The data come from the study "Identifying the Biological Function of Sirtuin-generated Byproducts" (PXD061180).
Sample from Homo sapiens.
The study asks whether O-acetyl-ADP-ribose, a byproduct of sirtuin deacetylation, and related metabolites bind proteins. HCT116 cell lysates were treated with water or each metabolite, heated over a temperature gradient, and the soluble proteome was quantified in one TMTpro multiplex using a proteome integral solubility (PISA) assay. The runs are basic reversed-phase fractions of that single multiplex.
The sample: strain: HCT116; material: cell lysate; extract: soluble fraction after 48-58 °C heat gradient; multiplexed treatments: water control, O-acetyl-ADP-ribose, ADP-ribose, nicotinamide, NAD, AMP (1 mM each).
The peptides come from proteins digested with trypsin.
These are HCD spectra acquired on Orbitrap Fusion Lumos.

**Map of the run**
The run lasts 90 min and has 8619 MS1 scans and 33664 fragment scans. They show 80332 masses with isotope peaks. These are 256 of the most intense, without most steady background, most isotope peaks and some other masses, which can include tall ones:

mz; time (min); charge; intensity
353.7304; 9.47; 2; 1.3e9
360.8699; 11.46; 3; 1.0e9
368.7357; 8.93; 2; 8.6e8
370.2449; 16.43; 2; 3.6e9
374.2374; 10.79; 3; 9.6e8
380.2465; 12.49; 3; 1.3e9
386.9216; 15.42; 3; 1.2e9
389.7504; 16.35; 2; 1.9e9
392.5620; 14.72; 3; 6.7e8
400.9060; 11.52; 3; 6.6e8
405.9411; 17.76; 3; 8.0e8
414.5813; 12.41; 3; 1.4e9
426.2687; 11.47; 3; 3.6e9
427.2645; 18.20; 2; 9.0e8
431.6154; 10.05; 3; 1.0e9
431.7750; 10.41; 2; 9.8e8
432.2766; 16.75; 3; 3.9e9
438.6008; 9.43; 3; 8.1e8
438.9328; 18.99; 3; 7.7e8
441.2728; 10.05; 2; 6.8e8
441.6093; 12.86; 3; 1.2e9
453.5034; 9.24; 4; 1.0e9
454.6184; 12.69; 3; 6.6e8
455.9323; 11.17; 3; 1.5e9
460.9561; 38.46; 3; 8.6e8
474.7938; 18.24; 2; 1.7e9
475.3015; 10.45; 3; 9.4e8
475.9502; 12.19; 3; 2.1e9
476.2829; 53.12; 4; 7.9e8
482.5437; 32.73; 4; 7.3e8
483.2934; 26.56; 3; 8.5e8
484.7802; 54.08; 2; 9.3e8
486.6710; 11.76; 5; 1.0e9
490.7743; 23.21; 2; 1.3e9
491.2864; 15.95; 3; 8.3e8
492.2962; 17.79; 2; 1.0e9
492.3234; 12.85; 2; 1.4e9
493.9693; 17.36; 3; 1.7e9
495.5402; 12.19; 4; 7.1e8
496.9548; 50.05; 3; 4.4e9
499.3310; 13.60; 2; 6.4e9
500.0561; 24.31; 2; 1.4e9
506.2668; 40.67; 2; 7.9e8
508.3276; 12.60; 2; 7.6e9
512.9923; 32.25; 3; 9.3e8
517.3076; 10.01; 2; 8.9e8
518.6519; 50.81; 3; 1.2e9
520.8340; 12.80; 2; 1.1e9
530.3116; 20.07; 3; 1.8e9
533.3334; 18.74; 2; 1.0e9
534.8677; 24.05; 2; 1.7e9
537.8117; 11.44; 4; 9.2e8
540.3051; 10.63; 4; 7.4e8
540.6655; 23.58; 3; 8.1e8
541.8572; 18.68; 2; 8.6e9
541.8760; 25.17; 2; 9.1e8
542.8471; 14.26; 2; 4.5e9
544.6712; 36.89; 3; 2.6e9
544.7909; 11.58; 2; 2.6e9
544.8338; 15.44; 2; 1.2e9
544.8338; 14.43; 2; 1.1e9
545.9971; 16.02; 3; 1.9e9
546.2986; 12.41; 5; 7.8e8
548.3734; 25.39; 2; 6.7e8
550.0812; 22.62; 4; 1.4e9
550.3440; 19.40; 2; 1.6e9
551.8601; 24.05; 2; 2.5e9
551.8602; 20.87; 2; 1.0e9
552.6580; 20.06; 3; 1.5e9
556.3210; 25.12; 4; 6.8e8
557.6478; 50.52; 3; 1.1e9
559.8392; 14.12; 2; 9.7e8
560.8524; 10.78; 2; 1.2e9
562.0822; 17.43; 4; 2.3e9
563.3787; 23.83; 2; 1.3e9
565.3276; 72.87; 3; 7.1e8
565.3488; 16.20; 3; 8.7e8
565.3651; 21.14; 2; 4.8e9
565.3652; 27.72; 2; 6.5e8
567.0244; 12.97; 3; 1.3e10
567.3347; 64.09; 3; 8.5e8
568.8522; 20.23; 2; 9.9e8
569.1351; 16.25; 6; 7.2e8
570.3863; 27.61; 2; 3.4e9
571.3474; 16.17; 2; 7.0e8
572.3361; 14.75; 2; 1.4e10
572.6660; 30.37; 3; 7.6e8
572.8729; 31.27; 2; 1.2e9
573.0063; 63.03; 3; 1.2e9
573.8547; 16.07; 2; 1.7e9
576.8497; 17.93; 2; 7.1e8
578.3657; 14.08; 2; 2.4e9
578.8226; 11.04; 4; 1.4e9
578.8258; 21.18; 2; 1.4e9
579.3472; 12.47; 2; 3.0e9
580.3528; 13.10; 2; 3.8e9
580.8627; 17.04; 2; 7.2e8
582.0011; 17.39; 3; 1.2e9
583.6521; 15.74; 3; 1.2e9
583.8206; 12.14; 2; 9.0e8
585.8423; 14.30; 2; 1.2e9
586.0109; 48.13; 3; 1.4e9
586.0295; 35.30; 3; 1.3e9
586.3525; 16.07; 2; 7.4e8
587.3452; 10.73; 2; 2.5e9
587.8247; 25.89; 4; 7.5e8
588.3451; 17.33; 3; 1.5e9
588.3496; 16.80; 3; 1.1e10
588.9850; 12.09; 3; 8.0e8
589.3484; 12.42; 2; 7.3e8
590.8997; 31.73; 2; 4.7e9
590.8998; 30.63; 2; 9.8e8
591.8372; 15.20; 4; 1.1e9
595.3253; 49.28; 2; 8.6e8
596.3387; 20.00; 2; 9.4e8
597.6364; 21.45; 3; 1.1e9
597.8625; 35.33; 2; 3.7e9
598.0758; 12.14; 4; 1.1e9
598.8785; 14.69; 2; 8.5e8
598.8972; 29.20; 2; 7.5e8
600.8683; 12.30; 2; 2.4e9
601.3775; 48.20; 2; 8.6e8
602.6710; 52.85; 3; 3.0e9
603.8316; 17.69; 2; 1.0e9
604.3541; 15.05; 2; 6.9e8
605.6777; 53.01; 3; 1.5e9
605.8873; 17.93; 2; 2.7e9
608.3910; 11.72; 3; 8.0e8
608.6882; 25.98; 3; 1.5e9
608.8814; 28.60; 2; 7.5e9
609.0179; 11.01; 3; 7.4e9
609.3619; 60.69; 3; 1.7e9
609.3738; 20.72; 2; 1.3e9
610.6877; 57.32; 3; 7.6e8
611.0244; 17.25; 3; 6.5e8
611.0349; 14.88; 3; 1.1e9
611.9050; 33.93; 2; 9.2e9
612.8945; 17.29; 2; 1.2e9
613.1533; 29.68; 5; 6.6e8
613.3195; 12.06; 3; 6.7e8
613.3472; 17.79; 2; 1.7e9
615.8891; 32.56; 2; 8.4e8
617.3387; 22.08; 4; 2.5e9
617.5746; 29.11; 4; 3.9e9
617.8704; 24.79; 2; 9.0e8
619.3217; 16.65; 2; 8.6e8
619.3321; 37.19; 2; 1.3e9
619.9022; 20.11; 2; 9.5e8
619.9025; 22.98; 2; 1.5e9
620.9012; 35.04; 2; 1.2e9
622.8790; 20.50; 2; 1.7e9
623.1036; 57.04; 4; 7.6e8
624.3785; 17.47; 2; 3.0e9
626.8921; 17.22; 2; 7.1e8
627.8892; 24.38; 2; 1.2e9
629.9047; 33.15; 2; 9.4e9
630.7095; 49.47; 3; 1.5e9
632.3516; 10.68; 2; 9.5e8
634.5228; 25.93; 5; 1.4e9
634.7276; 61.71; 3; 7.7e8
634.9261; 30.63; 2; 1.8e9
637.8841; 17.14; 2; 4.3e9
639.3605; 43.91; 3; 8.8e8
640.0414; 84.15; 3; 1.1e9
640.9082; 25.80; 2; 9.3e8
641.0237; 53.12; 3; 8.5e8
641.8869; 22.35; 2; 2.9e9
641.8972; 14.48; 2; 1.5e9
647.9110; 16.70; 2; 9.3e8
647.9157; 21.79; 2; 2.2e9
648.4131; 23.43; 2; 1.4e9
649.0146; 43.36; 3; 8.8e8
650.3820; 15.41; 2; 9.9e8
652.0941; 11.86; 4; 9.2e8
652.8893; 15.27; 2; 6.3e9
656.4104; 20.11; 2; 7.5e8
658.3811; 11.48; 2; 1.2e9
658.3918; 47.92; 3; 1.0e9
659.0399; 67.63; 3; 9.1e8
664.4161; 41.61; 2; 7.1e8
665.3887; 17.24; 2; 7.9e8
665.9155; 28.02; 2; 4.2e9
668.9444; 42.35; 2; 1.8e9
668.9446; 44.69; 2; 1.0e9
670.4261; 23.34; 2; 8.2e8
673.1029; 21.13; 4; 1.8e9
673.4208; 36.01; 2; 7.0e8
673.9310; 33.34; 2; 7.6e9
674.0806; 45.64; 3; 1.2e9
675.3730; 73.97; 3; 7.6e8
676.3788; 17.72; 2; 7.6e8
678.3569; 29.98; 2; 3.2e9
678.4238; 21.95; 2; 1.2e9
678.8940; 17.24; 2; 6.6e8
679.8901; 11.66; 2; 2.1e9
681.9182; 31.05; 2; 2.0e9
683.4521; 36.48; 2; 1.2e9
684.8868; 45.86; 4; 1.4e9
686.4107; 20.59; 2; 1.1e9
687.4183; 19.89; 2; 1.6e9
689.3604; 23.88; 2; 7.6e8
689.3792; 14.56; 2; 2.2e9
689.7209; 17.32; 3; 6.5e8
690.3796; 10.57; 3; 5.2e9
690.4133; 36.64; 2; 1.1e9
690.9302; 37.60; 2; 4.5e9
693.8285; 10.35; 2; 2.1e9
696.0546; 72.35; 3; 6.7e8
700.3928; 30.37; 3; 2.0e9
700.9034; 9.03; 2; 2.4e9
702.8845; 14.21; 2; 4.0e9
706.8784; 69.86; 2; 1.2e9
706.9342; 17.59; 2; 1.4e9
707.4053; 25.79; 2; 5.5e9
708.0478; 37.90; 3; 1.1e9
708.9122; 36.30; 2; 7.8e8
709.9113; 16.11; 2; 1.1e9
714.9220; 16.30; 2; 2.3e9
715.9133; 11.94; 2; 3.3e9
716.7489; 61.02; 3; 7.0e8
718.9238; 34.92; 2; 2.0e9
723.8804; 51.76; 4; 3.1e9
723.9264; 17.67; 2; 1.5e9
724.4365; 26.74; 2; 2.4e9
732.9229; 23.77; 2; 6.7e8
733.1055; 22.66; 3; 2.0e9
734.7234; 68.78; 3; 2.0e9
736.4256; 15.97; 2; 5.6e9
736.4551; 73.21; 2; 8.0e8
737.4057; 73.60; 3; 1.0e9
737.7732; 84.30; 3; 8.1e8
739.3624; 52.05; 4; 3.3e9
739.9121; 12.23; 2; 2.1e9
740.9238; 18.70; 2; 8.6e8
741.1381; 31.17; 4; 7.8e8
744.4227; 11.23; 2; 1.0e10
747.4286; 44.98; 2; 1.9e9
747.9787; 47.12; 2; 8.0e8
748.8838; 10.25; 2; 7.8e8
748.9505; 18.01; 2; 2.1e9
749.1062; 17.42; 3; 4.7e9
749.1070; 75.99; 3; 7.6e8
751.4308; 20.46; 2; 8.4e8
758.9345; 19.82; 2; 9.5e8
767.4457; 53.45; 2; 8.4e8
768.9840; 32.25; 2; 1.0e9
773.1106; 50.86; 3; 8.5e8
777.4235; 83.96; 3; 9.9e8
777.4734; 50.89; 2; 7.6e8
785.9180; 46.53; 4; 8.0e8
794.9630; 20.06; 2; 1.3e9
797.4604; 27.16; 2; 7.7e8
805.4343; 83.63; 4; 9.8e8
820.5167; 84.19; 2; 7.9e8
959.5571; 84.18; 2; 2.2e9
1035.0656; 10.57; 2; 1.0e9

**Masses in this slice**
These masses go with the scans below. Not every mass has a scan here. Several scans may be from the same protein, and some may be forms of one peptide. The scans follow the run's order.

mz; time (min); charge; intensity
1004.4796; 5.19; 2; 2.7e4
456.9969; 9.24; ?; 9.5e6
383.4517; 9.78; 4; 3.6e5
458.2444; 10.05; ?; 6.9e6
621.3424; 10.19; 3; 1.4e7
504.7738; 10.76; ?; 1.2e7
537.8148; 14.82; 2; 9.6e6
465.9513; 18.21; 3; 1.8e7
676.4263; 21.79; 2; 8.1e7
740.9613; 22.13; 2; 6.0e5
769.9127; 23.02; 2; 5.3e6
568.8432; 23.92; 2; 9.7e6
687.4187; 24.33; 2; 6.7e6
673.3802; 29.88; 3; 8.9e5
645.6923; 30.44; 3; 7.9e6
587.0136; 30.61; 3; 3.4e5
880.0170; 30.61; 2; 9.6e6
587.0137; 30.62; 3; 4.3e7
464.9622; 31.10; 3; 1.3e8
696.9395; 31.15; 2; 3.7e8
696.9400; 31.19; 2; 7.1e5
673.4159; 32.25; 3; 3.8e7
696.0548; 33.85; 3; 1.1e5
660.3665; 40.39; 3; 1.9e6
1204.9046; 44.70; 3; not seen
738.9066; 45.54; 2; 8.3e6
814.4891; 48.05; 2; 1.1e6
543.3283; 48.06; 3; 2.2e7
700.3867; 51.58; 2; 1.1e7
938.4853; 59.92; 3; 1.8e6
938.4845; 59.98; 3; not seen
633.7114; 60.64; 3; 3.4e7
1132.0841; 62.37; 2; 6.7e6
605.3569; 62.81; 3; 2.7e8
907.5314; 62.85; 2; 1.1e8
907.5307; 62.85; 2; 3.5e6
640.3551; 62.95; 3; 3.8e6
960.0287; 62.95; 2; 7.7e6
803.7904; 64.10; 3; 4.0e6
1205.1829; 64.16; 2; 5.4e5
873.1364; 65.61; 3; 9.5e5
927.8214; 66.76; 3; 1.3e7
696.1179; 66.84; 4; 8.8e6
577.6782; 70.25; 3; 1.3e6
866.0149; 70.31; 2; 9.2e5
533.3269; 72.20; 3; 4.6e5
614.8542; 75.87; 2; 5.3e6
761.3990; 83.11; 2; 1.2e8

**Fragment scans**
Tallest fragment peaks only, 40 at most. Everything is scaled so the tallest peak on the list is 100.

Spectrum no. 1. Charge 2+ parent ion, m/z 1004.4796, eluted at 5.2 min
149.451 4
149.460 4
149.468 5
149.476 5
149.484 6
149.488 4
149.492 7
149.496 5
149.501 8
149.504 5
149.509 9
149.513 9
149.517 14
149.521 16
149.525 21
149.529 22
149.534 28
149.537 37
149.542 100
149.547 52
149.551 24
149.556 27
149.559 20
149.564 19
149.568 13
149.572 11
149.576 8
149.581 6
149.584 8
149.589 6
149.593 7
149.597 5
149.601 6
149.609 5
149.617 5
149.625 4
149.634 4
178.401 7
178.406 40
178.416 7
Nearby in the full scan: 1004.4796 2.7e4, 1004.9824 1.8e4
Ranked matches: no peptide assigned

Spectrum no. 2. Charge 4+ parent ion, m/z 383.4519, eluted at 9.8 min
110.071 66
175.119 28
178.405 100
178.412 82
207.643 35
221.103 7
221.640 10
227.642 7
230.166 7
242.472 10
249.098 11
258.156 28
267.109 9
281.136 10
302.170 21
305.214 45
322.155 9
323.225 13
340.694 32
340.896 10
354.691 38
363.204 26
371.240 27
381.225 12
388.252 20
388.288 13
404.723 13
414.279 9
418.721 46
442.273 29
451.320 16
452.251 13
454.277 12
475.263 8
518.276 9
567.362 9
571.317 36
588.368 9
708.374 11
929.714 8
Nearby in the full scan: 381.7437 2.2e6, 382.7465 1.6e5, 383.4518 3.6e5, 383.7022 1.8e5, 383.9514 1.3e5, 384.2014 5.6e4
Ranked matches:
1. [TMTpro]-HEHQLM[Oxidation]LM[Oxidation]R: 0.99
Source protein: Paraspeckle component 1 (PSPC1, Q8WXF1)
Peak identities:
110.071	immonium H
175.119	y(1)
221.640	b(1)^2+
258.156	y(2)-CH4SO
305.214	tag ion
322.155	y(2)
354.691	b(3)^2+
371.240	y(3)-CH4SO
414.279	a(1)
418.721	b(4)^2+
442.273	b(1)
475.263	b(5)^2+
518.276	y(4)-CH4SO
571.317	b(2)
708.374	b(3)

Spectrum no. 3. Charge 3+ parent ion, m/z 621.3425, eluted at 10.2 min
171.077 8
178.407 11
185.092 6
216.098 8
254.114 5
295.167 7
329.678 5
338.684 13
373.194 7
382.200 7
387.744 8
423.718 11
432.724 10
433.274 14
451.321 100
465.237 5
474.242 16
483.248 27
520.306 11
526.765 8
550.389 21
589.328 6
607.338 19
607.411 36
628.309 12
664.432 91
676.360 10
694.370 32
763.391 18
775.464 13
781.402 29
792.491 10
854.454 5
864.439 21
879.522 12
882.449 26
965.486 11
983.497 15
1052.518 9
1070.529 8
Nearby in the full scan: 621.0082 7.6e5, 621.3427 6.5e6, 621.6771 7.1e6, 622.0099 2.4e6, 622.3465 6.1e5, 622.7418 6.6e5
Ranked matches:
1. [TMTpro]-QSSSSTTSQGGVK[TMTpro]: 0.99
Source protein: Negative elongation factor E (NELFE, P18615)
Peak identities:
216.098	internal SQ
433.274	b(1)
451.321	y(1)
520.306	b(2)
550.389	y(2)
589.328	b(3)-H2O
607.338	b(3)
607.411	y(3)
664.432	y(4)
676.360	b(4)-H2O
694.370	b(4)
763.391	b(5)-H2O
775.464	y(5)-NH3
781.402	b(5)
792.491	y(5)
854.454	a(6)
864.439	b(6)-H2O
879.522	y(6)
882.449	b(6)
965.486	b(7)-H2O
983.497	b(7)
1052.518	b(8)-H2O
1070.529	b(8)

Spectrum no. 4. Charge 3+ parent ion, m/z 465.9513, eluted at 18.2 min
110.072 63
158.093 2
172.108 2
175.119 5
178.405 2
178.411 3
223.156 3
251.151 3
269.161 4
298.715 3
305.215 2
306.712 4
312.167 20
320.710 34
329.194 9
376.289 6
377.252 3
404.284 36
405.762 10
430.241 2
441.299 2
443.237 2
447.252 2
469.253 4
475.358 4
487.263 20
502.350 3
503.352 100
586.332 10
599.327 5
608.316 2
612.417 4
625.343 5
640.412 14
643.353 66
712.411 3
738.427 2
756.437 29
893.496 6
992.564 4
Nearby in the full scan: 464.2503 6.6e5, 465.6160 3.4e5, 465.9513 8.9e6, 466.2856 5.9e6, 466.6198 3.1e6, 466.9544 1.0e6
Ranked matches:
1. [TMTpro]-VVHLGVGTPGR: 0.99
Source protein: Protein CMSS1 (CMSS1, Q9BQ75)
Peak identities:
110.072	immonium H
158.093	y(1)-NH3
175.119	y(1)
223.156	internal HL-CO
251.151	internal HL
305.215	tag ion
312.167	y(3)-NH3
320.710	b(3)^2+
329.194	y(3)
376.289	a(1)
377.252	b(4)^2+
404.284	b(1)
405.762	b(5)^2+
430.241	y(4)
447.252	y(9)^2+
469.253	y(5)-H2O
475.358	a(2)
487.263	y(5)
503.352	b(2)
586.332	y(6)
612.417	a(3)
625.343	y(7)-H2O
640.412	b(3)
643.353	y(7)
738.427	y(8)-H2O
756.437	y(8)
893.496	y(9)
992.564	y(10)

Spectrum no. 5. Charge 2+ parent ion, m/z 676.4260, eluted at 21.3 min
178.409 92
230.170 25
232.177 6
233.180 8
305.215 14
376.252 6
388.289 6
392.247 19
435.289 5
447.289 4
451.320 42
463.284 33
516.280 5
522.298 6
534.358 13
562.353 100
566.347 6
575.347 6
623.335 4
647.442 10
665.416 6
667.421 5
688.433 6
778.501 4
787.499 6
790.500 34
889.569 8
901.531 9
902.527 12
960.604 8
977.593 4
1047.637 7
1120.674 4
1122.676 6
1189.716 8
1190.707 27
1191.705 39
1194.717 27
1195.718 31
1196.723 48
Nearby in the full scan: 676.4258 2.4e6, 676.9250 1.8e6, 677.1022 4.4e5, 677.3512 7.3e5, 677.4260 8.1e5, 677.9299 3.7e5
Ranked matches:
1. [TMTpro]-SAVIPEK[TMTpro]: 0.80
2. anything else: 0.20
Source protein: STAM-binding protein (STAMBP, O95630), if the peptide is right
Peak identities:
305.215	tag ion
392.247	b(1)
435.289	a(2)
451.320	y(1)
463.284	b(2)
534.358	a(3)
562.353	b(3)
667.421	precursor-H2O^2+
790.500	y(4)
889.569	y(5)
901.531	b(6)
960.604	y(6)

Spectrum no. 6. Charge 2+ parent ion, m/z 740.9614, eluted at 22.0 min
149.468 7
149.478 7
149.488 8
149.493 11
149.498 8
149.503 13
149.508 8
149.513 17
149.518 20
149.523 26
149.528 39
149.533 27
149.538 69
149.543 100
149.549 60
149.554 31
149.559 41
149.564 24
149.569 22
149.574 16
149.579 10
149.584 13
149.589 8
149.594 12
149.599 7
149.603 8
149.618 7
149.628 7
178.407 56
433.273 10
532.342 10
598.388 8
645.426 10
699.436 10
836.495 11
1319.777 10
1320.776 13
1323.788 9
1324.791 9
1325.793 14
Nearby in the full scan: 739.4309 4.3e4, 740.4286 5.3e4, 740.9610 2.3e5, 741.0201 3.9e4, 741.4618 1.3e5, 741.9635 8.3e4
Ranked matches:
1. [TMTpro]-QVLHTFK[TMTpro]: 0.90
Source protein: Fibronectin type III and SPRY domain-containing protein 1 (FSD1, Q9BTV5)
Peak identities:
433.273	b(1)
532.342	b(2)
598.388	y(2)
645.426	b(3)
699.436	y(3)
836.495	y(4)

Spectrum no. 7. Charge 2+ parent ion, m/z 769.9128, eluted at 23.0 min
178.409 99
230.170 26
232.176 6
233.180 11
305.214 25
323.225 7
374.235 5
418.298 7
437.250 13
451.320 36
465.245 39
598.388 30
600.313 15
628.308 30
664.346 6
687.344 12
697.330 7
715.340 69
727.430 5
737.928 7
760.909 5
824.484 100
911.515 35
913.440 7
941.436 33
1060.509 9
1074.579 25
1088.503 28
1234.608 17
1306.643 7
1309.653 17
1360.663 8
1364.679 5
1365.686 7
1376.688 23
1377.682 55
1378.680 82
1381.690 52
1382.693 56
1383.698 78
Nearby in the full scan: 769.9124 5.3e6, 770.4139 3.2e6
Ranked matches:
1. [TMTpro]-C[Carbamidomethyl]YSPEFK[TMTpro]: 0.99
Source protein: Coatomer subunit alpha (COPA, P53621)
Peak identities:
305.214	tag ion
437.250	a(1)
451.320	y(1)
465.245	b(1)
598.388	y(2)
600.313	a(2)
628.308	b(2)
687.344	a(3)
697.330	b(3)-H2O
715.340	b(3)
727.430	y(3)
760.909	precursor-H2O^2+
824.484	y(4)
911.515	y(5)
913.440	a(5)
941.436	b(5)
1060.509	a(6)
1074.579	y(6)
1088.503	b(6)

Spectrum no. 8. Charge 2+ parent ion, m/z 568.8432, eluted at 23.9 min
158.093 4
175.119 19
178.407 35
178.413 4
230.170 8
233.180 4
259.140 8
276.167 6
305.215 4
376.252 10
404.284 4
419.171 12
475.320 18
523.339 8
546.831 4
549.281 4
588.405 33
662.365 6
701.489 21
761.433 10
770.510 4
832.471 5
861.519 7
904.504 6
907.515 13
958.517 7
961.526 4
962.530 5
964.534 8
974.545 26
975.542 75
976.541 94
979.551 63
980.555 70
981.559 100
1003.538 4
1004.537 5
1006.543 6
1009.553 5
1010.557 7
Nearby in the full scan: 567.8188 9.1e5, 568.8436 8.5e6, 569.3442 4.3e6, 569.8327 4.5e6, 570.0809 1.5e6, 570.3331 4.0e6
Ranked matches:
1. [TMTpro]-AVLLC[Carbamidomethyl]TR: 0.99
Source protein: Coatomer subunit alpha (COPA, P53621)
Peak identities:
158.093	y(1)-NH3
175.119	y(1)
259.140	y(2)-NH3
276.167	y(2)
305.215	tag ion
376.252	b(1)
419.171	y(3)-NH3
475.320	b(2)
549.281	y(4)
588.405	b(3)
662.365	y(5)
701.489	b(4)
761.433	y(6)
861.519	b(5)

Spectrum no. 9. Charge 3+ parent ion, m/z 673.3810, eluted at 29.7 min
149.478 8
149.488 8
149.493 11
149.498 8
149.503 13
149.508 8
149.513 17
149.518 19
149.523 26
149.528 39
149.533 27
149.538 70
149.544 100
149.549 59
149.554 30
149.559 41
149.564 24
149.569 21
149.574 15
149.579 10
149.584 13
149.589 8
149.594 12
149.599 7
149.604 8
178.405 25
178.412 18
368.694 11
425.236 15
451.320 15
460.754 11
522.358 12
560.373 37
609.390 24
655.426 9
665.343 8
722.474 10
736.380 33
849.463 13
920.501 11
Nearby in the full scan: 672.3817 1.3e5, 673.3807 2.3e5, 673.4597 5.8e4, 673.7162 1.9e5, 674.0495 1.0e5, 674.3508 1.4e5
Ranked matches:
1. [TMTpro]-DSSAALATSTSLSAK[TMTpro]: 0.90
Source protein: CASP8-associated protein 2 (CASP8AP2, Q9UKL3)
Peak identities:
451.320	y(1)
522.358	y(2)
609.390	y(3)
665.343	b(4)
722.474	y(4)
736.380	b(5)
849.463	b(6)
920.501	b(7)

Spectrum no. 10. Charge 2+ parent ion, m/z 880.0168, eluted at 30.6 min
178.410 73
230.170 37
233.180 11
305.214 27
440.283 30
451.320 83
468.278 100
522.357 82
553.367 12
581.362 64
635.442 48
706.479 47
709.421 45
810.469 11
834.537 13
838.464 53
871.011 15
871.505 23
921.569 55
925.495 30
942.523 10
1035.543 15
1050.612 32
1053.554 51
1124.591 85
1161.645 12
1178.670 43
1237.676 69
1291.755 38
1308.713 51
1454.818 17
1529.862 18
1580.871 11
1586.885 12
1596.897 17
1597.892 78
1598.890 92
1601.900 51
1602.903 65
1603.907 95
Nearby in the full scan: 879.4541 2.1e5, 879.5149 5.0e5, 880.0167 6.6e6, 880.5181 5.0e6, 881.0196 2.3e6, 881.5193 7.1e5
Ranked matches:
1. [TMTpro]-YIQESQALAK[TMTpro]: 0.99
Source protein: Alpha-fetoprotein (AFP, P02771)
Peak identities:
305.214	tag ion
440.283	a(1)
451.320	y(1)
468.278	b(1)
522.357	y(2)
553.367	a(2)
581.362	b(2)
635.442	y(3)
706.479	y(4)
709.421	b(3)
810.469	a(4)
834.537	y(5)
838.464	b(4)
871.011	precursor-H2O^2+
871.505	precursor-NH3^2+
921.569	y(6)
925.495	b(5)
1035.543	b(6)-H2O
1050.612	y(7)
1053.554	b(6)
1124.591	b(7)
1161.645	y(8)-NH3
1178.670	y(8)
1237.676	b(8)
1291.755	y(9)
1308.713	b(9)

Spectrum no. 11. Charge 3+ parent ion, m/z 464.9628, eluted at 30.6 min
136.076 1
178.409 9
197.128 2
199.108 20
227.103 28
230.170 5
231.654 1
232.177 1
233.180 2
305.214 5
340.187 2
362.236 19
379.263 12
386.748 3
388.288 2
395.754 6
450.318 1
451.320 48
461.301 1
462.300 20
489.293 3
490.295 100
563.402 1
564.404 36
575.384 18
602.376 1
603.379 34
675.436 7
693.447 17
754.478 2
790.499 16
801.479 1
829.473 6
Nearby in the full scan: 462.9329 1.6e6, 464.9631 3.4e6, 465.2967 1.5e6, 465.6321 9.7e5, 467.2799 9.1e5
Ranked matches:
1. [TMTpro]-GQIPEIK[TMTpro]: 0.99
Source protein: Prefoldin subunit 3 (VBP1, P61758)
Peak identities:
199.108	internal PE-CO
227.103	internal PE
305.214	tag ion
340.187	internal IPE
362.236	b(1)
386.748	y(4)-H2O^2+
395.754	y(4)^2+
451.320	y(1)
462.300	a(2)
490.295	b(2)
564.404	y(2)
575.384	a(3)
603.379	b(3)
675.436	y(3)-H2O
693.447	y(3)
790.499	y(4)
801.479	a(5)
829.473	b(5)

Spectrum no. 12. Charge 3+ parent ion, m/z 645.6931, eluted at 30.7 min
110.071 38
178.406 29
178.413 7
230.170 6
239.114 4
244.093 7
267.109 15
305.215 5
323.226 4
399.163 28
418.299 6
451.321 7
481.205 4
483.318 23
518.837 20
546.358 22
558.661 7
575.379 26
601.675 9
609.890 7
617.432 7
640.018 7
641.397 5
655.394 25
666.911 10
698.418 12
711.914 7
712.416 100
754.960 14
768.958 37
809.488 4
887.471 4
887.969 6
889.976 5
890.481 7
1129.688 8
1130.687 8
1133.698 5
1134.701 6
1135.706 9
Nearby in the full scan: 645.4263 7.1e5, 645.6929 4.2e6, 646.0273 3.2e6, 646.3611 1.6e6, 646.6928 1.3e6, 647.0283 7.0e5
Ranked matches:
1. [TMTpro]-K[TMTpro]LDALC[Carbamidomethyl]NIHEN: 0.99
Source protein: Coatomer subunit alpha (COPA, P53621)
Peak identities:
110.071	immonium H
239.114	internal HE-CO
244.093	y(2)-H2O
267.109	internal HE
305.215	tag ion
399.163	y(3)
483.318	b(3)^2+
518.837	b(4)^2+
575.379	b(5)^2+
640.018	precursor-NH3^3+
655.394	b(6)^2+
712.416	b(7)^2+
768.958	b(8)^2+

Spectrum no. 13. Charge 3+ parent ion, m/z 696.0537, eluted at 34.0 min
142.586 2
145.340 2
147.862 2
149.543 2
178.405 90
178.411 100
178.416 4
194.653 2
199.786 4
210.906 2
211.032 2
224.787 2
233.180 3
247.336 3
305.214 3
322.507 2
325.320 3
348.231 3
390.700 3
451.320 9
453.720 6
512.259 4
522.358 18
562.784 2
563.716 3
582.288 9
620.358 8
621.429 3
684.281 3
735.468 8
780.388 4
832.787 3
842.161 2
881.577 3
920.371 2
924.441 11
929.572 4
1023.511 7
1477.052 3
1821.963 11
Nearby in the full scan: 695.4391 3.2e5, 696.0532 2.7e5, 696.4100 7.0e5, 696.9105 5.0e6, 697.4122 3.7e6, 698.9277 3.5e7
Ranked matches:
1. [TMTpro]-DTVC[Carbamidomethyl]SGVTGAVNVAK[TMTpro]: 0.99
Source protein: Perilipin-4 (PLIN4, Q96Q06)
Peak identities:
305.214	tag ion
451.320	y(1)
522.358	y(2)
620.358	b(3)
621.429	y(3)
735.468	y(4)
780.388	b(4)
924.441	b(6)
1023.511	b(7)

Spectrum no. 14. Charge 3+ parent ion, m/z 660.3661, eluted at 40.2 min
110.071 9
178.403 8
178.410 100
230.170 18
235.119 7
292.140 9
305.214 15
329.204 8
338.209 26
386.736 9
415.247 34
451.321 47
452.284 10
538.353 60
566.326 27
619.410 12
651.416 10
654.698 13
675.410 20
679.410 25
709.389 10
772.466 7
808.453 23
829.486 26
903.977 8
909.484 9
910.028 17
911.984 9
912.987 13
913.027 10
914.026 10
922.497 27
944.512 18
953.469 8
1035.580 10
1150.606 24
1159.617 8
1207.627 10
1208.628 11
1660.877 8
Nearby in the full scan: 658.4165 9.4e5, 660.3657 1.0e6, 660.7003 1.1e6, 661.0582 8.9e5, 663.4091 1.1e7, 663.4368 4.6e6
Ranked matches:
1. [TMTpro]-FNIENIDGPHSK[TMTpro]: 0.99
Source protein: NOP protein chaperone 1 (NOPCHAP1, Q8N5I9)
Peak identities:
110.071	immonium H
235.119	internal PH
292.140	internal GPH
305.214	tag ion
329.204	y(3)-H2O^2+
338.209	y(3)^2+
386.736	y(4)^2+
415.247	y(5)^2+
451.321	y(1)
452.284	b(1)
538.353	y(2)
566.326	b(2)
651.416	a(3)
654.698	precursor-NH3^3+
675.410	y(3)
679.410	b(3)
772.466	y(4)
808.453	b(4)
829.486	y(5)
922.497	b(5)
944.512	y(6)
1035.580	b(6)
1150.606	b(7)
1207.627	b(8)
1208.628	b(8) M+1

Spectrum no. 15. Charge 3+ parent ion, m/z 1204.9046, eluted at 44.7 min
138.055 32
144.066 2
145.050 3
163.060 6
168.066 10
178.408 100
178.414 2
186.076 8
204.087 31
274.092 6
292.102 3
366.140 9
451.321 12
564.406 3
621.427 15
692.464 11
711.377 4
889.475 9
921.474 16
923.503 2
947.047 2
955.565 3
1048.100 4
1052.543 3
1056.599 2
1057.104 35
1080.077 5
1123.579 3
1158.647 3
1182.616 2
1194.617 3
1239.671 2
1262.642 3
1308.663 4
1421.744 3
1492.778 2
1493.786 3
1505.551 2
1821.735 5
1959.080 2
Ranked matches:
1. [TMTpro]-NSTIEAANLAGLK[TMTpro], glycosylated (about 1703 Da of glycan, composition uncertain): 0.90
Source protein: Heat shock 70 kDa protein 13 (HSPA13, P48723)
Peak identities:
138.055	HexNAc fragment
144.066	HexNAc fragment
168.066	HexNAc-2H2O
186.076	HexNAc-H2O
204.087	HexNAc
366.140	HexHexNAc
451.321	y(1)
564.406	y(2)
621.427	y(3)
692.464	y(4)
955.565	Y0^2+
1057.104	Y1^2+
1158.647	Y2^2+
1239.671	Y3^2+

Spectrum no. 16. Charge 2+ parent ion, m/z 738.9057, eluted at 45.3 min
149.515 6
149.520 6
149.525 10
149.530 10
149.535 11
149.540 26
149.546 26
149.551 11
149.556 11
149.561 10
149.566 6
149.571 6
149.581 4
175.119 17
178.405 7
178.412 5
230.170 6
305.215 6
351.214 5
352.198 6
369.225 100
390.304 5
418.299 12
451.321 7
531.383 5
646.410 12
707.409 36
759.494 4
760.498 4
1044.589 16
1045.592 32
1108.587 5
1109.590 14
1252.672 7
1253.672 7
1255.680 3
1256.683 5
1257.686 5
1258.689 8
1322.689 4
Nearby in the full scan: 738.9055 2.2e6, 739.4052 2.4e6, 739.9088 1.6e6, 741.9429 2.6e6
Ranked matches:
1. [TMTpro]-IIDLSM[Oxidation]DPPR: 0.99
Source protein: Negative elongation factor E (NELFE, P18615)
Peak identities:
175.119	y(1)
305.215	tag ion
351.214	y(3)-H2O
352.198	y(3)-NH3
369.225	y(3)
390.304	a(1)
418.299	b(1)
531.383	b(2)
646.410	b(3)
759.494	b(4)
1044.589	b(7)-CH4SO
1108.587	b(7)

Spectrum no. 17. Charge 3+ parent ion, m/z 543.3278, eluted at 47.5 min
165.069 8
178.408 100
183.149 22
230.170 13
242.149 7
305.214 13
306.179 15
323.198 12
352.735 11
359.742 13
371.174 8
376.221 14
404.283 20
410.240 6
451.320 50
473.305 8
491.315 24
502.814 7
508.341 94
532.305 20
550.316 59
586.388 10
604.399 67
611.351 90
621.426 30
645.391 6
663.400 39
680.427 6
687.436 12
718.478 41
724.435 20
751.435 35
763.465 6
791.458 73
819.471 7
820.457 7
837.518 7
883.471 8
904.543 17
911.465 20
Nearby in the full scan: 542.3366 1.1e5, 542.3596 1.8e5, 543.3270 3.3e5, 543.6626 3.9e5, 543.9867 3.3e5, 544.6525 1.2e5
Ranked matches:
1. [TMTpro]-TGSLQLIC[Carbamidomethyl]K[TMTpro]: 0.99
Source protein: E3 ubiquitin-protein ligase ZFP91 (ZFP91, Q96JP5)
Peak identities:
305.214	tag ion
306.179	y(2)^2+
451.320	y(1)
532.305	b(3)-H2O
550.316	b(3)
611.351	y(2)
645.391	b(4)-H2O
663.400	b(4)
724.435	y(3)
763.465	a(5)
791.458	b(5)
837.518	y(4)
904.543	b(6)

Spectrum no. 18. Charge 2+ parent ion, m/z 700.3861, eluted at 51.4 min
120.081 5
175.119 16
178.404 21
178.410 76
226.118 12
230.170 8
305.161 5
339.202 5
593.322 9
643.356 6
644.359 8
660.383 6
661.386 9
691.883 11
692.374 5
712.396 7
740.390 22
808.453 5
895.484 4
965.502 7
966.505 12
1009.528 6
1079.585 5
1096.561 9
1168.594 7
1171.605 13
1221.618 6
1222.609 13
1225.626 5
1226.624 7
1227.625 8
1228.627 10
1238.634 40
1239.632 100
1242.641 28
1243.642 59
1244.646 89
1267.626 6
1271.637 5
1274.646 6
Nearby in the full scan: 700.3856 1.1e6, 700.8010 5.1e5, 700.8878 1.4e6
Ranked matches:
1. [TMTpro]-SNSFPQIFR: 0.75
2. anything else: 0.25
Source protein: Tryptophan--tRNA ligase, cytoplasmic (WARS1, P23381), if the peptide is right
Peak identities:
120.081	immonium F
175.119	y(1)
305.161	y(2)-NH3
593.322	b(3)
643.356	y(5)-NH3
660.383	y(5)
712.396	a(4)
740.390	b(4)
965.502	b(6)

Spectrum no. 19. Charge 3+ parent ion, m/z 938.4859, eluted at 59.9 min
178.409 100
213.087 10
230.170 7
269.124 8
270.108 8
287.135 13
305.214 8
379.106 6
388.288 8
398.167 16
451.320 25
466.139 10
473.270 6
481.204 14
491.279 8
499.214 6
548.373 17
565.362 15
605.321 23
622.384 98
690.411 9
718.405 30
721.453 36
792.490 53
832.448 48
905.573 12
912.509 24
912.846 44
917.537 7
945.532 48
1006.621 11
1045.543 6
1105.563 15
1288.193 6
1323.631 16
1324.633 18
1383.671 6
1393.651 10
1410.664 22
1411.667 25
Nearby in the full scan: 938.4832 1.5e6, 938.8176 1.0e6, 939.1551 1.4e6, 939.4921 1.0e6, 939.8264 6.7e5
Ranked matches:
1. [TMTpro]-GENINIC[Carbamidomethyl]W[Dioxidation]SPDGQTIAVGNK[TMTpro]: 0.90
Source protein: THO complex subunit 3 (THOC3, Q96J01)
Peak identities:
213.087	internal PD
269.124	internal GQT-H2O
270.108	internal PDG
287.135	internal GQT
305.214	tag ion
379.106	internal C[Carbamidomethyl]W[Dioxidation]
398.167	internal PDGQ
451.320	y(1)
466.139	internal C[Carbamidomethyl]W[Dioxidation]S
473.270	b(2)-H2O
491.279	b(2)
499.214	internal PDGQT
565.362	y(2)
605.321	b(3)
622.384	y(3)
690.411	a(4)
718.405	b(4)
721.453	y(4)
792.490	y(5)
832.448	b(5)
905.573	y(6)
917.537	a(6)
945.532	b(6)
1006.621	y(7)
1105.563	b(7)
1323.631	b(8)
1324.633	b(8) M+1
1410.664	b(9)
1411.667	b(9) M+1

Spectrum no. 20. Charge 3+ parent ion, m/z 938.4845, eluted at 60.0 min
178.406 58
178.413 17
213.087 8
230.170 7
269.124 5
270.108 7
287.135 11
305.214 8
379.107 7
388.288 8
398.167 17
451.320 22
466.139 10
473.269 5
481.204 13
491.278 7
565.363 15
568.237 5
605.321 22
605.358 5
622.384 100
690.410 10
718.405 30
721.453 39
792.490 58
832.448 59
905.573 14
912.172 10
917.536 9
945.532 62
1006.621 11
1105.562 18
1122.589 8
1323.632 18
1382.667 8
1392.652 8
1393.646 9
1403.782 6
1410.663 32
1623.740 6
Same precursor as scan 19 and at about the same time. Shared peaks include scan 19's b(9), y(1), y(2), y(3), y(4), y(5), y(6) and y(7).
Ranked matches:
1. [TMTpro]-GENINIC[Carbamidomethyl]W[Dioxidation]SPDGQTIAVGNK[TMTpro]: 0.90
Source protein: THO complex subunit 3 (THOC3, Q96J01)
Peak identities:
213.087	internal PD
269.124	internal GQT-H2O
270.108	internal PDG
287.135	internal GQT
305.214	tag ion
379.107	internal C[Carbamidomethyl]W[Dioxidation]
398.167	internal PDGQ
451.320	y(1)
466.139	internal C[Carbamidomethyl]W[Dioxidation]S
473.269	b(2)-H2O
491.278	b(2)
565.363	y(2)
605.321	b(3)
605.358	y(3)-NH3
622.384	y(3)
690.410	a(4)
718.405	b(4)
721.453	y(4)
792.490	y(5)
832.448	b(5)
905.573	y(6)
917.536	a(6)
945.532	b(6)
1006.621	y(7)
1105.562	b(7)
1323.632	b(8)
1382.667	a(9)
1392.652	b(9)-H2O
1393.646	b(9)-NH3
1403.782	y(11)
1410.663	b(9)

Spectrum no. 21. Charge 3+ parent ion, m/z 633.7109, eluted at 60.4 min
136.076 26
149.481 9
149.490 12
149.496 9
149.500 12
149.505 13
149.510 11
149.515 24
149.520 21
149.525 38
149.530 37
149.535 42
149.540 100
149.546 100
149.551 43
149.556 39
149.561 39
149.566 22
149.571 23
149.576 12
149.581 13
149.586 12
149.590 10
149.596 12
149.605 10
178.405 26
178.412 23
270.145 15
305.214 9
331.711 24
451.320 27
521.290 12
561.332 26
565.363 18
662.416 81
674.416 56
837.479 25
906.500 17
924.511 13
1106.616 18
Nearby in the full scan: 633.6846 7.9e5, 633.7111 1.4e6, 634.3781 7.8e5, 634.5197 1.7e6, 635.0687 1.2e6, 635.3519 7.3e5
Ranked matches:
1. [TMTpro]-QAGLYSISLPNK[TMTpro]: 0.99
Source protein: Very-long-chain (3R)-3-hydroxyacyl-CoA dehydratase 2 (HACD2, Q6Y1H2)
Peak identities:
136.076	immonium Y
305.214	tag ion
331.711	y(3)^2+
451.320	y(1)
561.332	b(3)
565.363	y(2)
662.416	y(3)
674.416	b(4)
837.479	b(5)
906.500	b(6)-H2O
924.511	b(6)
1106.616	b(8)-H2O

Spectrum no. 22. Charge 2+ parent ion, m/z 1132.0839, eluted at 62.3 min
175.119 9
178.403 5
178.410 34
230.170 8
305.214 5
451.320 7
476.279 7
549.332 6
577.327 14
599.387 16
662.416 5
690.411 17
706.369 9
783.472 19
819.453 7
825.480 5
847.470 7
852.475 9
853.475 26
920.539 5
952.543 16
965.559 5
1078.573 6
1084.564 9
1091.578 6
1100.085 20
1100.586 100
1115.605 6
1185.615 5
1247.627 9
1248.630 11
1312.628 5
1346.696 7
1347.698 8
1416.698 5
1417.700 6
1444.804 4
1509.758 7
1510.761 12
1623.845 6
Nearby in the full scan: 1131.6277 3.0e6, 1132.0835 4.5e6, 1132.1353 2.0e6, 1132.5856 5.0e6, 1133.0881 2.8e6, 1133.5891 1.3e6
Ranked matches:
1. [TMTpro]-GNTLYVYGEDM[Oxidation]TPTLLR: 0.99
Source protein: Negative elongation factor E (NELFE, P18615)
Peak identities:
175.119	y(1)
305.214	tag ion
476.279	b(2)
549.332	a(3)
577.327	b(3)
599.387	y(5)
662.416	a(4)
690.411	b(4)
783.472	y(7)-CH4SO
825.480	a(5)
847.470	y(7)
853.475	b(5)
952.543	b(6)
1084.564	y(10)-CH4SO
1100.085	precursor-CH4SO^2+
1115.605	b(7)
1247.627	y(11)-CH4SO
1248.630	y(11)-CH4SO M+1
1346.696	y(12)-CH4SO
1347.698	y(12)-CH4SO M+1
1416.698	b(10)
1417.700	b(10) M+1
1509.758	y(13)-CH4SO
1510.761	y(13)-CH4SO M+1

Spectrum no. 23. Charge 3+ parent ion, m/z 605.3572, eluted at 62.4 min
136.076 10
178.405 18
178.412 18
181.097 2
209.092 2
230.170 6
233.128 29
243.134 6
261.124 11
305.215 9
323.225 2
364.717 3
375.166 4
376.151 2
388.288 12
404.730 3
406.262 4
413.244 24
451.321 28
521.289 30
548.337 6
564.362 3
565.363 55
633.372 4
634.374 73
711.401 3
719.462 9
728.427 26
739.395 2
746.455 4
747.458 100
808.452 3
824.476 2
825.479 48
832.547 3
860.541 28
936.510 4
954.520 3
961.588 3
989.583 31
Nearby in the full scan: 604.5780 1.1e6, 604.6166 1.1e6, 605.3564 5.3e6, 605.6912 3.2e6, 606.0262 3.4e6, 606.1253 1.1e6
Ranked matches:
1. [TMTpro]-TDLLLEPYNK[TMTpro]: 0.99
Source protein: Myosin-9 (MYH9, P35579)
Peak identities:
136.076	immonium Y
233.128	internal PY-CO
243.134	internal LE
261.124	internal PY
305.215	tag ion
364.717	y(3)^2+
375.166	internal PYN
404.730	y(4)-NH3^2+
406.262	b(1)
413.244	y(4)^2+
451.321	y(1)
521.289	b(2)
548.337	y(2)-NH3
565.363	y(2)
634.374	b(3)
711.401	y(3)-NH3
719.462	a(4)
728.427	y(3)
747.458	b(4)
808.452	y(4)-NH3
825.479	y(4)
832.547	a(5)
860.541	b(5)
936.510	y(5)-H2O
954.520	y(5)
961.588	a(6)
989.583	b(6)

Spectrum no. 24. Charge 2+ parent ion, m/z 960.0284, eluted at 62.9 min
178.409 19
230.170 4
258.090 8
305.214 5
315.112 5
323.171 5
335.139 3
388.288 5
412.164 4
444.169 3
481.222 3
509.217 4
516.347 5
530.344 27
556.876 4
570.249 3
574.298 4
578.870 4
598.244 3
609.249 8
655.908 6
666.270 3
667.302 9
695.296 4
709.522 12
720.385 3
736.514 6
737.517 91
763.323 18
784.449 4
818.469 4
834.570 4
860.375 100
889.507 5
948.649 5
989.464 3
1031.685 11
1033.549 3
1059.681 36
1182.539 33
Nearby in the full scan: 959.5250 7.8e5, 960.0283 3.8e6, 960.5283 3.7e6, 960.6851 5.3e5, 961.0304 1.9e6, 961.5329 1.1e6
Ranked matches:
1. [TMTpro]-K[TMTpro]PPQPPGPC[Carbamidomethyl]WF: 0.99
Source protein: CWF19-like protein 1 (CWF19L1, Q69YN2)
Peak identities:
258.090	internal PC[Carbamidomethyl]
305.214	tag ion
315.112	internal GPC[Carbamidomethyl]
323.171	internal PPQ
412.164	internal PGPC[Carbamidomethyl]
444.169	internal PC[Carbamidomethyl]W
509.217	internal PPGPC[Carbamidomethyl]
574.298	internal PPQPPG
578.870	b(5)^2+
598.244	internal PGPC[Carbamidomethyl]W
609.249	y(4)
655.908	b(7)^2+
666.270	y(5)
695.296	internal PPGPC[Carbamidomethyl]W
709.522	a(1)
737.517	b(1)
763.323	y(6)
784.449	b(9)^2+
834.570	b(2)
860.375	y(7)
1031.685	a(4)
1059.681	b(4)
1182.539	y(10)

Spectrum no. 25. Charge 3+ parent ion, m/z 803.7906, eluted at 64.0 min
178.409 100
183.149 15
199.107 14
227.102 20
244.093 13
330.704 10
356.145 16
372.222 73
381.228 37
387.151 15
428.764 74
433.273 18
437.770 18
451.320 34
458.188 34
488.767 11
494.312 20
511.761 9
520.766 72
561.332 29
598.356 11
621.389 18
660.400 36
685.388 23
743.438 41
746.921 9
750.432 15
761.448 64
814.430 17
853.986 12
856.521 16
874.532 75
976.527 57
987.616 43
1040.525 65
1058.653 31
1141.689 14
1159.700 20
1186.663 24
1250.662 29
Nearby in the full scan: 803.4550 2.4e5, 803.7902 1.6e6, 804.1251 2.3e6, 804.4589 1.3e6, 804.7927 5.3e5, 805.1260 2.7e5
Ranked matches:
1. [TMTpro]-QQVTILATPLPEESM[Oxidation]K[TMTpro]: 0.99
Source protein: Syntaxin-4 (STX4, Q12846)
Peak identities:
199.107	internal TP
227.102	internal PE
356.145	internal PEE
433.273	b(1)
451.320	y(1)
488.767	y(6)-CH4SO^2+
511.761	y(6)-H2O^2+
520.766	y(6)^2+
561.332	b(2)
598.356	y(2)
621.389	y(3)-CH4SO
660.400	b(3)
685.388	y(3)
743.438	b(4)-H2O
750.432	y(4)-CH4SO
761.448	b(4)
814.430	y(4)
856.521	b(5)-H2O
874.532	b(5)
976.527	y(6)-CH4SO
987.616	b(6)
1040.525	y(6)
1058.653	b(7)
1141.689	b(8)-H2O
1159.700	b(8)
1186.663	y(8)-CH4SO
1250.662	y(8)

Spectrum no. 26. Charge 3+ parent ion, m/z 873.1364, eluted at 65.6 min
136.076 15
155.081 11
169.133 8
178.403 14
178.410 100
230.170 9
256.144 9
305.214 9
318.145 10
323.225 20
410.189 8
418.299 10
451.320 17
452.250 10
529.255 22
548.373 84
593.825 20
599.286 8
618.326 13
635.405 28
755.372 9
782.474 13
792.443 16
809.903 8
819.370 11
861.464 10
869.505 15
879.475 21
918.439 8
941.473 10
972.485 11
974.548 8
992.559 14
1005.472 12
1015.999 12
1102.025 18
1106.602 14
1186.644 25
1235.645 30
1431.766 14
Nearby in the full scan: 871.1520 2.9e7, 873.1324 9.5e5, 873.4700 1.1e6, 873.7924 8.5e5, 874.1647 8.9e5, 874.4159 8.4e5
Ranked matches:
1. [TMTpro]-LSGTESLNEPVPGYSFSPK[TMTpro]: 0.99
Source protein: CWF19-like protein 1 (CWF19L1, Q69YN2)
Peak identities:
136.076	immonium Y
155.081	internal PG
305.214	tag ion
318.145	internal PGY
418.299	b(1)
451.320	y(1)
548.373	y(2)
593.825	y(8)^2+
635.405	y(3)
782.474	y(4)
792.443	b(5)
861.464	b(6)-H2O
869.505	y(5)
879.475	b(6)
974.548	b(7)-H2O
992.559	b(7)
1106.602	b(8)
1186.644	y(8)
1235.645	b(9)
1431.766	b(11)

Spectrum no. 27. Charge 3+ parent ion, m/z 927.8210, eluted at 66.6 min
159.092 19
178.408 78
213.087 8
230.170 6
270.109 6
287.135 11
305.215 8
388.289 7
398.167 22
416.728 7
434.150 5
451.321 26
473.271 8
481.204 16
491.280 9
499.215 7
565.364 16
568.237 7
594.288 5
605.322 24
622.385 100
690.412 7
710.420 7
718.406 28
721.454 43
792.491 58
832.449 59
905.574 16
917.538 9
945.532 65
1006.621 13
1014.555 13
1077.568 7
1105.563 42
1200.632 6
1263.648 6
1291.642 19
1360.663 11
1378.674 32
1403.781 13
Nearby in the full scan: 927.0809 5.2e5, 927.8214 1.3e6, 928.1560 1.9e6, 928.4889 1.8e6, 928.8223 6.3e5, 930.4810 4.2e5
Relative to scan 20, this peptide measures about 31.99 Da lighter. The peaks in common include that scan's y(1), y(2), y(3), y(4), y(5), y(6), y(7) and y(11). Shifted by that mass: that scan's b(8) to 1291.642, b(9) to 1378.674.
Ranked matches:
1. [TMTpro]-GENINIC[Carbamidomethyl]WSPDGQTIAVGNK[TMTpro]: 0.99
Source protein: THO complex subunit 3 (THOC3, Q96J01)
Peak identities:
159.092	immonium W
213.087	internal PD
270.109	internal PDG
287.135	internal GQT
305.215	tag ion
398.167	internal PDGQ
434.150	internal C[Carbamidomethyl]WS
451.321	y(1)
473.271	b(2)-H2O
491.280	b(2)
499.215	internal PDGQT
565.364	y(2)
605.322	b(3)
622.385	y(3)
690.412	a(4)
718.406	b(4)
721.454	y(4)
792.491	y(5)
832.449	b(5)
905.574	y(6)
917.538	a(6)
945.532	b(6)
1006.621	y(7)
1077.568	a(7)
1105.563	b(7)
1263.648	a(8)
1291.642	b(8)
1360.663	b(9)-H2O
1378.674	b(9)
1403.781	y(11)

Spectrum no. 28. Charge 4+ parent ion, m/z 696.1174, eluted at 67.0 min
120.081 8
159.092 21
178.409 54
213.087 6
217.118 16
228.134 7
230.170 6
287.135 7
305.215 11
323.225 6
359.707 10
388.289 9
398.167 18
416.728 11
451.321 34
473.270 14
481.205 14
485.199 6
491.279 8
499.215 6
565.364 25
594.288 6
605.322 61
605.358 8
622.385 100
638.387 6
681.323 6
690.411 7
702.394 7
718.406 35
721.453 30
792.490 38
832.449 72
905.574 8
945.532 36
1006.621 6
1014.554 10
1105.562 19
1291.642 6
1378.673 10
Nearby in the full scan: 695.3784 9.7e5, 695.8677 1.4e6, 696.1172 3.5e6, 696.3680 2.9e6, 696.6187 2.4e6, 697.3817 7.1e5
Same neutral mass as scan 27, in a different charge state and at about the same time. Recurring here: that scan's b(9), y(1), y(2), y(3), y(4), y(5), y(6) and y(7).
Ranked matches:
1. [TMTpro]-GENINIC[Carbamidomethyl]WSPDGQTIAVGNK[TMTpro]: 0.99
Source protein: THO complex subunit 3 (THOC3, Q96J01)
Peak identities:
159.092	immonium W
213.087	internal PD
228.134	internal NI
287.135	internal GQT
305.215	tag ion
398.167	internal PDGQ
451.321	y(1)
473.270	b(2)-H2O
491.279	b(2)
499.215	internal PDGQT
565.364	y(2)
605.322	b(3)
605.358	y(3)-NH3
622.385	y(3)
690.411	a(4)
702.394	y(11)^2+
718.406	b(4)
721.453	y(4)
792.490	y(5)
832.449	b(5)
905.574	y(6)
945.532	b(6)
1006.621	y(7)
1105.562	b(7)
1291.642	b(8)
1378.673	b(9)

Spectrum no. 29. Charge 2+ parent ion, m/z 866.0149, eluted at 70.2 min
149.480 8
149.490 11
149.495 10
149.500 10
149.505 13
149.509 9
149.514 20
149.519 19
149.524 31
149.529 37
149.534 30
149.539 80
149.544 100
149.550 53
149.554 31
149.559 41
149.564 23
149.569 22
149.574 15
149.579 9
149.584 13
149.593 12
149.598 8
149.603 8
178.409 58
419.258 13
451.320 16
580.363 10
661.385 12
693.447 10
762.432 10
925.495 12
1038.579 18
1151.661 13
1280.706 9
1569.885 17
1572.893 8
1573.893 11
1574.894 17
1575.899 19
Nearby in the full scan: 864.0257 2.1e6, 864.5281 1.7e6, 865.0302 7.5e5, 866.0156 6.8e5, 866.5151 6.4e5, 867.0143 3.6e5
Ranked matches:
1. [TMTpro]-NIETYLLEK[TMTpro]: 0.90
Source protein: Myosin-9 (MYH9, P35579) (or a close relative)
Peak identities:
419.258	b(1)
451.320	y(1)
580.363	y(2)
661.385	b(3)
693.447	y(3)
762.432	b(4)
925.495	b(5)
1038.579	b(6)
1151.661	b(7)
1280.706	b(8)

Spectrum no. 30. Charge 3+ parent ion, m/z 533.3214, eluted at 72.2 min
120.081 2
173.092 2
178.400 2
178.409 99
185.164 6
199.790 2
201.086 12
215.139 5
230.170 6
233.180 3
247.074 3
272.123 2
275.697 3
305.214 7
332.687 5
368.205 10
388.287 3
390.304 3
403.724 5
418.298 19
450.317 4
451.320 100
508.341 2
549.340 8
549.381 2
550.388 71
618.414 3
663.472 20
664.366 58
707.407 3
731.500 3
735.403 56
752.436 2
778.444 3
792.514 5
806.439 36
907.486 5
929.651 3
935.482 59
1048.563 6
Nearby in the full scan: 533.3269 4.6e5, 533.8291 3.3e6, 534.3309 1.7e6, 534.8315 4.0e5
Ranked matches:
1. [TMTpro]-LMDAAELVK[TMTpro]: 0.99
Source protein: CWF19-like protein 1 (CWF19L1, Q69YN2)
Peak identities:
173.092	internal AE-CO
201.086	internal AE
247.074	internal MD
272.123	internal AAE
275.697	y(2)^2+
305.214	tag ion
390.304	a(1)
418.298	b(1)
451.320	y(1)
549.340	b(2)
550.388	y(2)
663.472	y(3)
664.366	b(3)
707.407	a(4)
735.403	b(4)
778.444	a(5)
792.514	y(4)
806.439	b(5)
907.486	a(6)
935.482	b(6)
1048.563	b(7)

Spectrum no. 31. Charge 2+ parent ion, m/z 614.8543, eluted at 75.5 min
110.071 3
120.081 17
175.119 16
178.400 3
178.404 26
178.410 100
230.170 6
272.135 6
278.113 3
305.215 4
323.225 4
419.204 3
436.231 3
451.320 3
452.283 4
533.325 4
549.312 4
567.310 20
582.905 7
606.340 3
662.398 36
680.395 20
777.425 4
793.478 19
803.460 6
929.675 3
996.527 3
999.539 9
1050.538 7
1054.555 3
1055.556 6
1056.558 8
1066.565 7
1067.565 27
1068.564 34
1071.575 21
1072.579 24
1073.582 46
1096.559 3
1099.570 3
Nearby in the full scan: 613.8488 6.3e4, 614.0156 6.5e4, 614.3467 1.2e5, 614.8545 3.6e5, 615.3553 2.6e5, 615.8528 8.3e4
Ranked matches:
1. [TMTpro]-FDILFNR: 0.99
Source protein: CWF19-like protein 1 (CWF19L1, Q69YN2)
Peak identities:
120.081	immonium F
175.119	y(1)
272.135	y(2)-NH3
305.215	tag ion
419.204	y(3)-NH3
436.231	y(3)
452.283	b(1)
549.312	y(4)
567.310	b(2)
606.340	precursor-NH3^2+
662.398	y(5)
680.395	b(3)
777.425	y(6)
793.478	b(4)

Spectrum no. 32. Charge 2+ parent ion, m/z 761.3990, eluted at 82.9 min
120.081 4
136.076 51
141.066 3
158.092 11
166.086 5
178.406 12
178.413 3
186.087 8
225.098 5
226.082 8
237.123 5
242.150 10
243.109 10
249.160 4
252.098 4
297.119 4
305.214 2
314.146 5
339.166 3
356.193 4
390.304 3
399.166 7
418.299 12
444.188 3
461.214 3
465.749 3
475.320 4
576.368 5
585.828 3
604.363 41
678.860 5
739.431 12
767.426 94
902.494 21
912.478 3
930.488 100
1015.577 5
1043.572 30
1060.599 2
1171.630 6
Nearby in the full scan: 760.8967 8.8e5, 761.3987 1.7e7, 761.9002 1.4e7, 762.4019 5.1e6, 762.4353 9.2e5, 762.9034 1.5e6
Ranked matches:
1. [TMTpro]-LGEYYLQNAF: 0.99
Source protein: Alpha-fetoprotein (AFP, P02771)
Peak identities:
120.081	immonium F
136.076	immonium Y
158.092	internal NA-CO
166.086	y(1)
186.087	internal NA
237.123	y(2)
242.150	internal LQ
243.109	internal QN
305.214	tag ion
314.146	internal QNA
356.193	internal LQN
390.304	a(1)
418.299	b(1)
461.214	y(4)-H2O
475.320	b(2)
576.368	a(3)
604.363	b(3)
739.431	a(4)
767.426	b(4)
902.494	a(5)
912.478	b(5)-H2O
930.488	b(5)
1015.577	a(6)
1043.572	b(6)
1171.630	b(7)

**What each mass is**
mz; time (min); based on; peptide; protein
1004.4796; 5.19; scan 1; unassigned; -
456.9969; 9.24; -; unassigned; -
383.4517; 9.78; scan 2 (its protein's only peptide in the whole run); [TMTpro]-HEHQLM[Oxidation]LM[Oxidation]R; PSPC1 (rests on one peptide)
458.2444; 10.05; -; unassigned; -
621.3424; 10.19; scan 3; [TMTpro]-QSSSSTTSQGGVK[TMTpro]; NELFE
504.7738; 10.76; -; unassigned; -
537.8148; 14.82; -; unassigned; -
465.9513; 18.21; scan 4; [TMTpro]-VVHLGVGTPGR; CMSS1
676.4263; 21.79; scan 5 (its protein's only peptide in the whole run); [TMTpro]-SAVIPEK[TMTpro] (uncertain); STAMBP, if the peptide is right (rests on one peptide)
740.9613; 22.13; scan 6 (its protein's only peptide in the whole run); [TMTpro]-QVLHTFK[TMTpro]; FSD1 (rests on one peptide)
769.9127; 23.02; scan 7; [TMTpro]-C[Carbamidomethyl]YSPEFK[TMTpro]; COPA
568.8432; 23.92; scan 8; [TMTpro]-AVLLC[Carbamidomethyl]TR; COPA
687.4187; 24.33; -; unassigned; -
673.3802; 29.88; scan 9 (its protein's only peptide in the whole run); [TMTpro]-DSSAALATSTSLSAK[TMTpro]; CASP8AP2 (rests on one peptide)
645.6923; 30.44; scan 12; [TMTpro]-K[TMTpro]LDALC[Carbamidomethyl]NIHEN; COPA
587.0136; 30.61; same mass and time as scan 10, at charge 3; [TMTpro]-YIQESQALAK[TMTpro]; AFP
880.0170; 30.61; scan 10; [TMTpro]-YIQESQALAK[TMTpro]; AFP
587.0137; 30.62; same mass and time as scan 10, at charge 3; [TMTpro]-YIQESQALAK[TMTpro]; AFP
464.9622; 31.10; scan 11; [TMTpro]-GQIPEIK[TMTpro]; VBP1
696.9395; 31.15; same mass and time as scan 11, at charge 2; [TMTpro]-GQIPEIK[TMTpro]; VBP1
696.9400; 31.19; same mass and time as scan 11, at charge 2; [TMTpro]-GQIPEIK[TMTpro]; VBP1
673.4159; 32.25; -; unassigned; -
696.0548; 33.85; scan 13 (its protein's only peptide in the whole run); [TMTpro]-DTVC[Carbamidomethyl]SGVTGAVNVAK[TMTpro]; PLIN4 (rests on one peptide)
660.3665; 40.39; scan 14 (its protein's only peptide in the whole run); [TMTpro]-FNIENIDGPHSK[TMTpro]; NOPCHAP1 (rests on one peptide)
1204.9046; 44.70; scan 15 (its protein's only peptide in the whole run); [TMTpro]-NSTIEAANLAGLK[TMTpro] with an N-glycan of about 1703 Da, composition not settled; HSPA13 (rests on one peptide)
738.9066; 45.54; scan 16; [TMTpro]-IIDLSM[Oxidation]DPPR; NELFE
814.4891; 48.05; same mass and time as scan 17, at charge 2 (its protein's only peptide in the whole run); [TMTpro]-TGSLQLIC[Carbamidomethyl]K[TMTpro]; ZFP91 (rests on one peptide)
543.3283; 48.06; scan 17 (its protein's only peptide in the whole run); [TMTpro]-TGSLQLIC[Carbamidomethyl]K[TMTpro]; ZFP91 (rests on one peptide)
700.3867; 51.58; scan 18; [TMTpro]-SNSFPQIFR (uncertain); WARS1, if the peptide is right
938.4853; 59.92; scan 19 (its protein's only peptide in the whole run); [TMTpro]-GENINIC[Carbamidomethyl]W[Dioxidation]SPDGQTIAVGNK[TMTpro]; THOC3 (rests on one peptide)
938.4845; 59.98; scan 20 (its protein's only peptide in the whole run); [TMTpro]-GENINIC[Carbamidomethyl]W[Dioxidation]SPDGQTIAVGNK[TMTpro]; THOC3 (rests on one peptide)
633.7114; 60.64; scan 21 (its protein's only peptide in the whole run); [TMTpro]-QAGLYSISLPNK[TMTpro]; HACD2 (rests on one peptide)
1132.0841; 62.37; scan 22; [TMTpro]-GNTLYVYGEDM[Oxidation]TPTLLR; NELFE
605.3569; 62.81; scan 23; [TMTpro]-TDLLLEPYNK[TMTpro]; MYH9
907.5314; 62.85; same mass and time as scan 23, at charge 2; [TMTpro]-TDLLLEPYNK[TMTpro]; MYH9
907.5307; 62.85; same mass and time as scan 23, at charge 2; [TMTpro]-TDLLLEPYNK[TMTpro]; MYH9
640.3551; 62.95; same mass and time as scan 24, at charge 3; [TMTpro]-K[TMTpro]PPQPPGPC[Carbamidomethyl]WF; CWF19L1
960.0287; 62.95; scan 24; [TMTpro]-K[TMTpro]PPQPPGPC[Carbamidomethyl]WF; CWF19L1
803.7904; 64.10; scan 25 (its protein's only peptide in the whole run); [TMTpro]-QQVTILATPLPEESM[Oxidation]K[TMTpro]; STX4 (rests on one peptide)
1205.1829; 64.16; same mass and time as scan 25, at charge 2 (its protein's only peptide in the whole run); [TMTpro]-QQVTILATPLPEESM[Oxidation]K[TMTpro]; STX4 (rests on one peptide)
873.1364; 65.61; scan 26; [TMTpro]-LSGTESLNEPVPGYSFSPK[TMTpro]; CWF19L1
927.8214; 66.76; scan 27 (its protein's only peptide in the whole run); [TMTpro]-GENINIC[Carbamidomethyl]WSPDGQTIAVGNK[TMTpro]; THOC3 (rests on one peptide)
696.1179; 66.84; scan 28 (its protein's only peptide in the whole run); [TMTpro]-GENINIC[Carbamidomethyl]WSPDGQTIAVGNK[TMTpro]; THOC3 (rests on one peptide)
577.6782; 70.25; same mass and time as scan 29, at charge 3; [TMTpro]-NIETYLLEK[TMTpro]; MYH9 (or a close relative)
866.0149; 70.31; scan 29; [TMTpro]-NIETYLLEK[TMTpro]; MYH9 (or a close relative)
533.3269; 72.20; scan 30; [TMTpro]-LMDAAELVK[TMTpro]; CWF19L1
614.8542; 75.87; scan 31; [TMTpro]-FDILFNR; CWF19L1
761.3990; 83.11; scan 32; [TMTpro]-LGEYYLQNAF; AFP

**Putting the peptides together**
- Scans 3, 16 and 22: 3 peptides of Negative elongation factor E (NELFE, P18615). These scans cover residues 35-47, 261-277 and 286-295 of its 380 residues.
- Scans 7, 8 and 12: 3 peptides of Coatomer subunit alpha (COPA, P53621). These scans cover residues 376-382, 517-527 and 1191-1197 of its 1224 residues.
- Scans 10 and 32: 2 peptides of Alpha-fetoprotein (AFP, P02771). These scans cover residues 404-413 and 422-431 of its 609 residues.
- Scans 23 and 29: 2 peptides of Myosin-9 (MYH9, P35579). These scans cover residues 253-261 and 290-299 of its 1960 residues. 1 of the peptides could also come from a close relative.
- Scans 24, 26, 30 and 31: 4 peptides of CWF19-like protein 1 (CWF19L1, Q69YN2). These scans cover residues 18-24, 113-131, 248-256 and 320-330 of its 538 residues.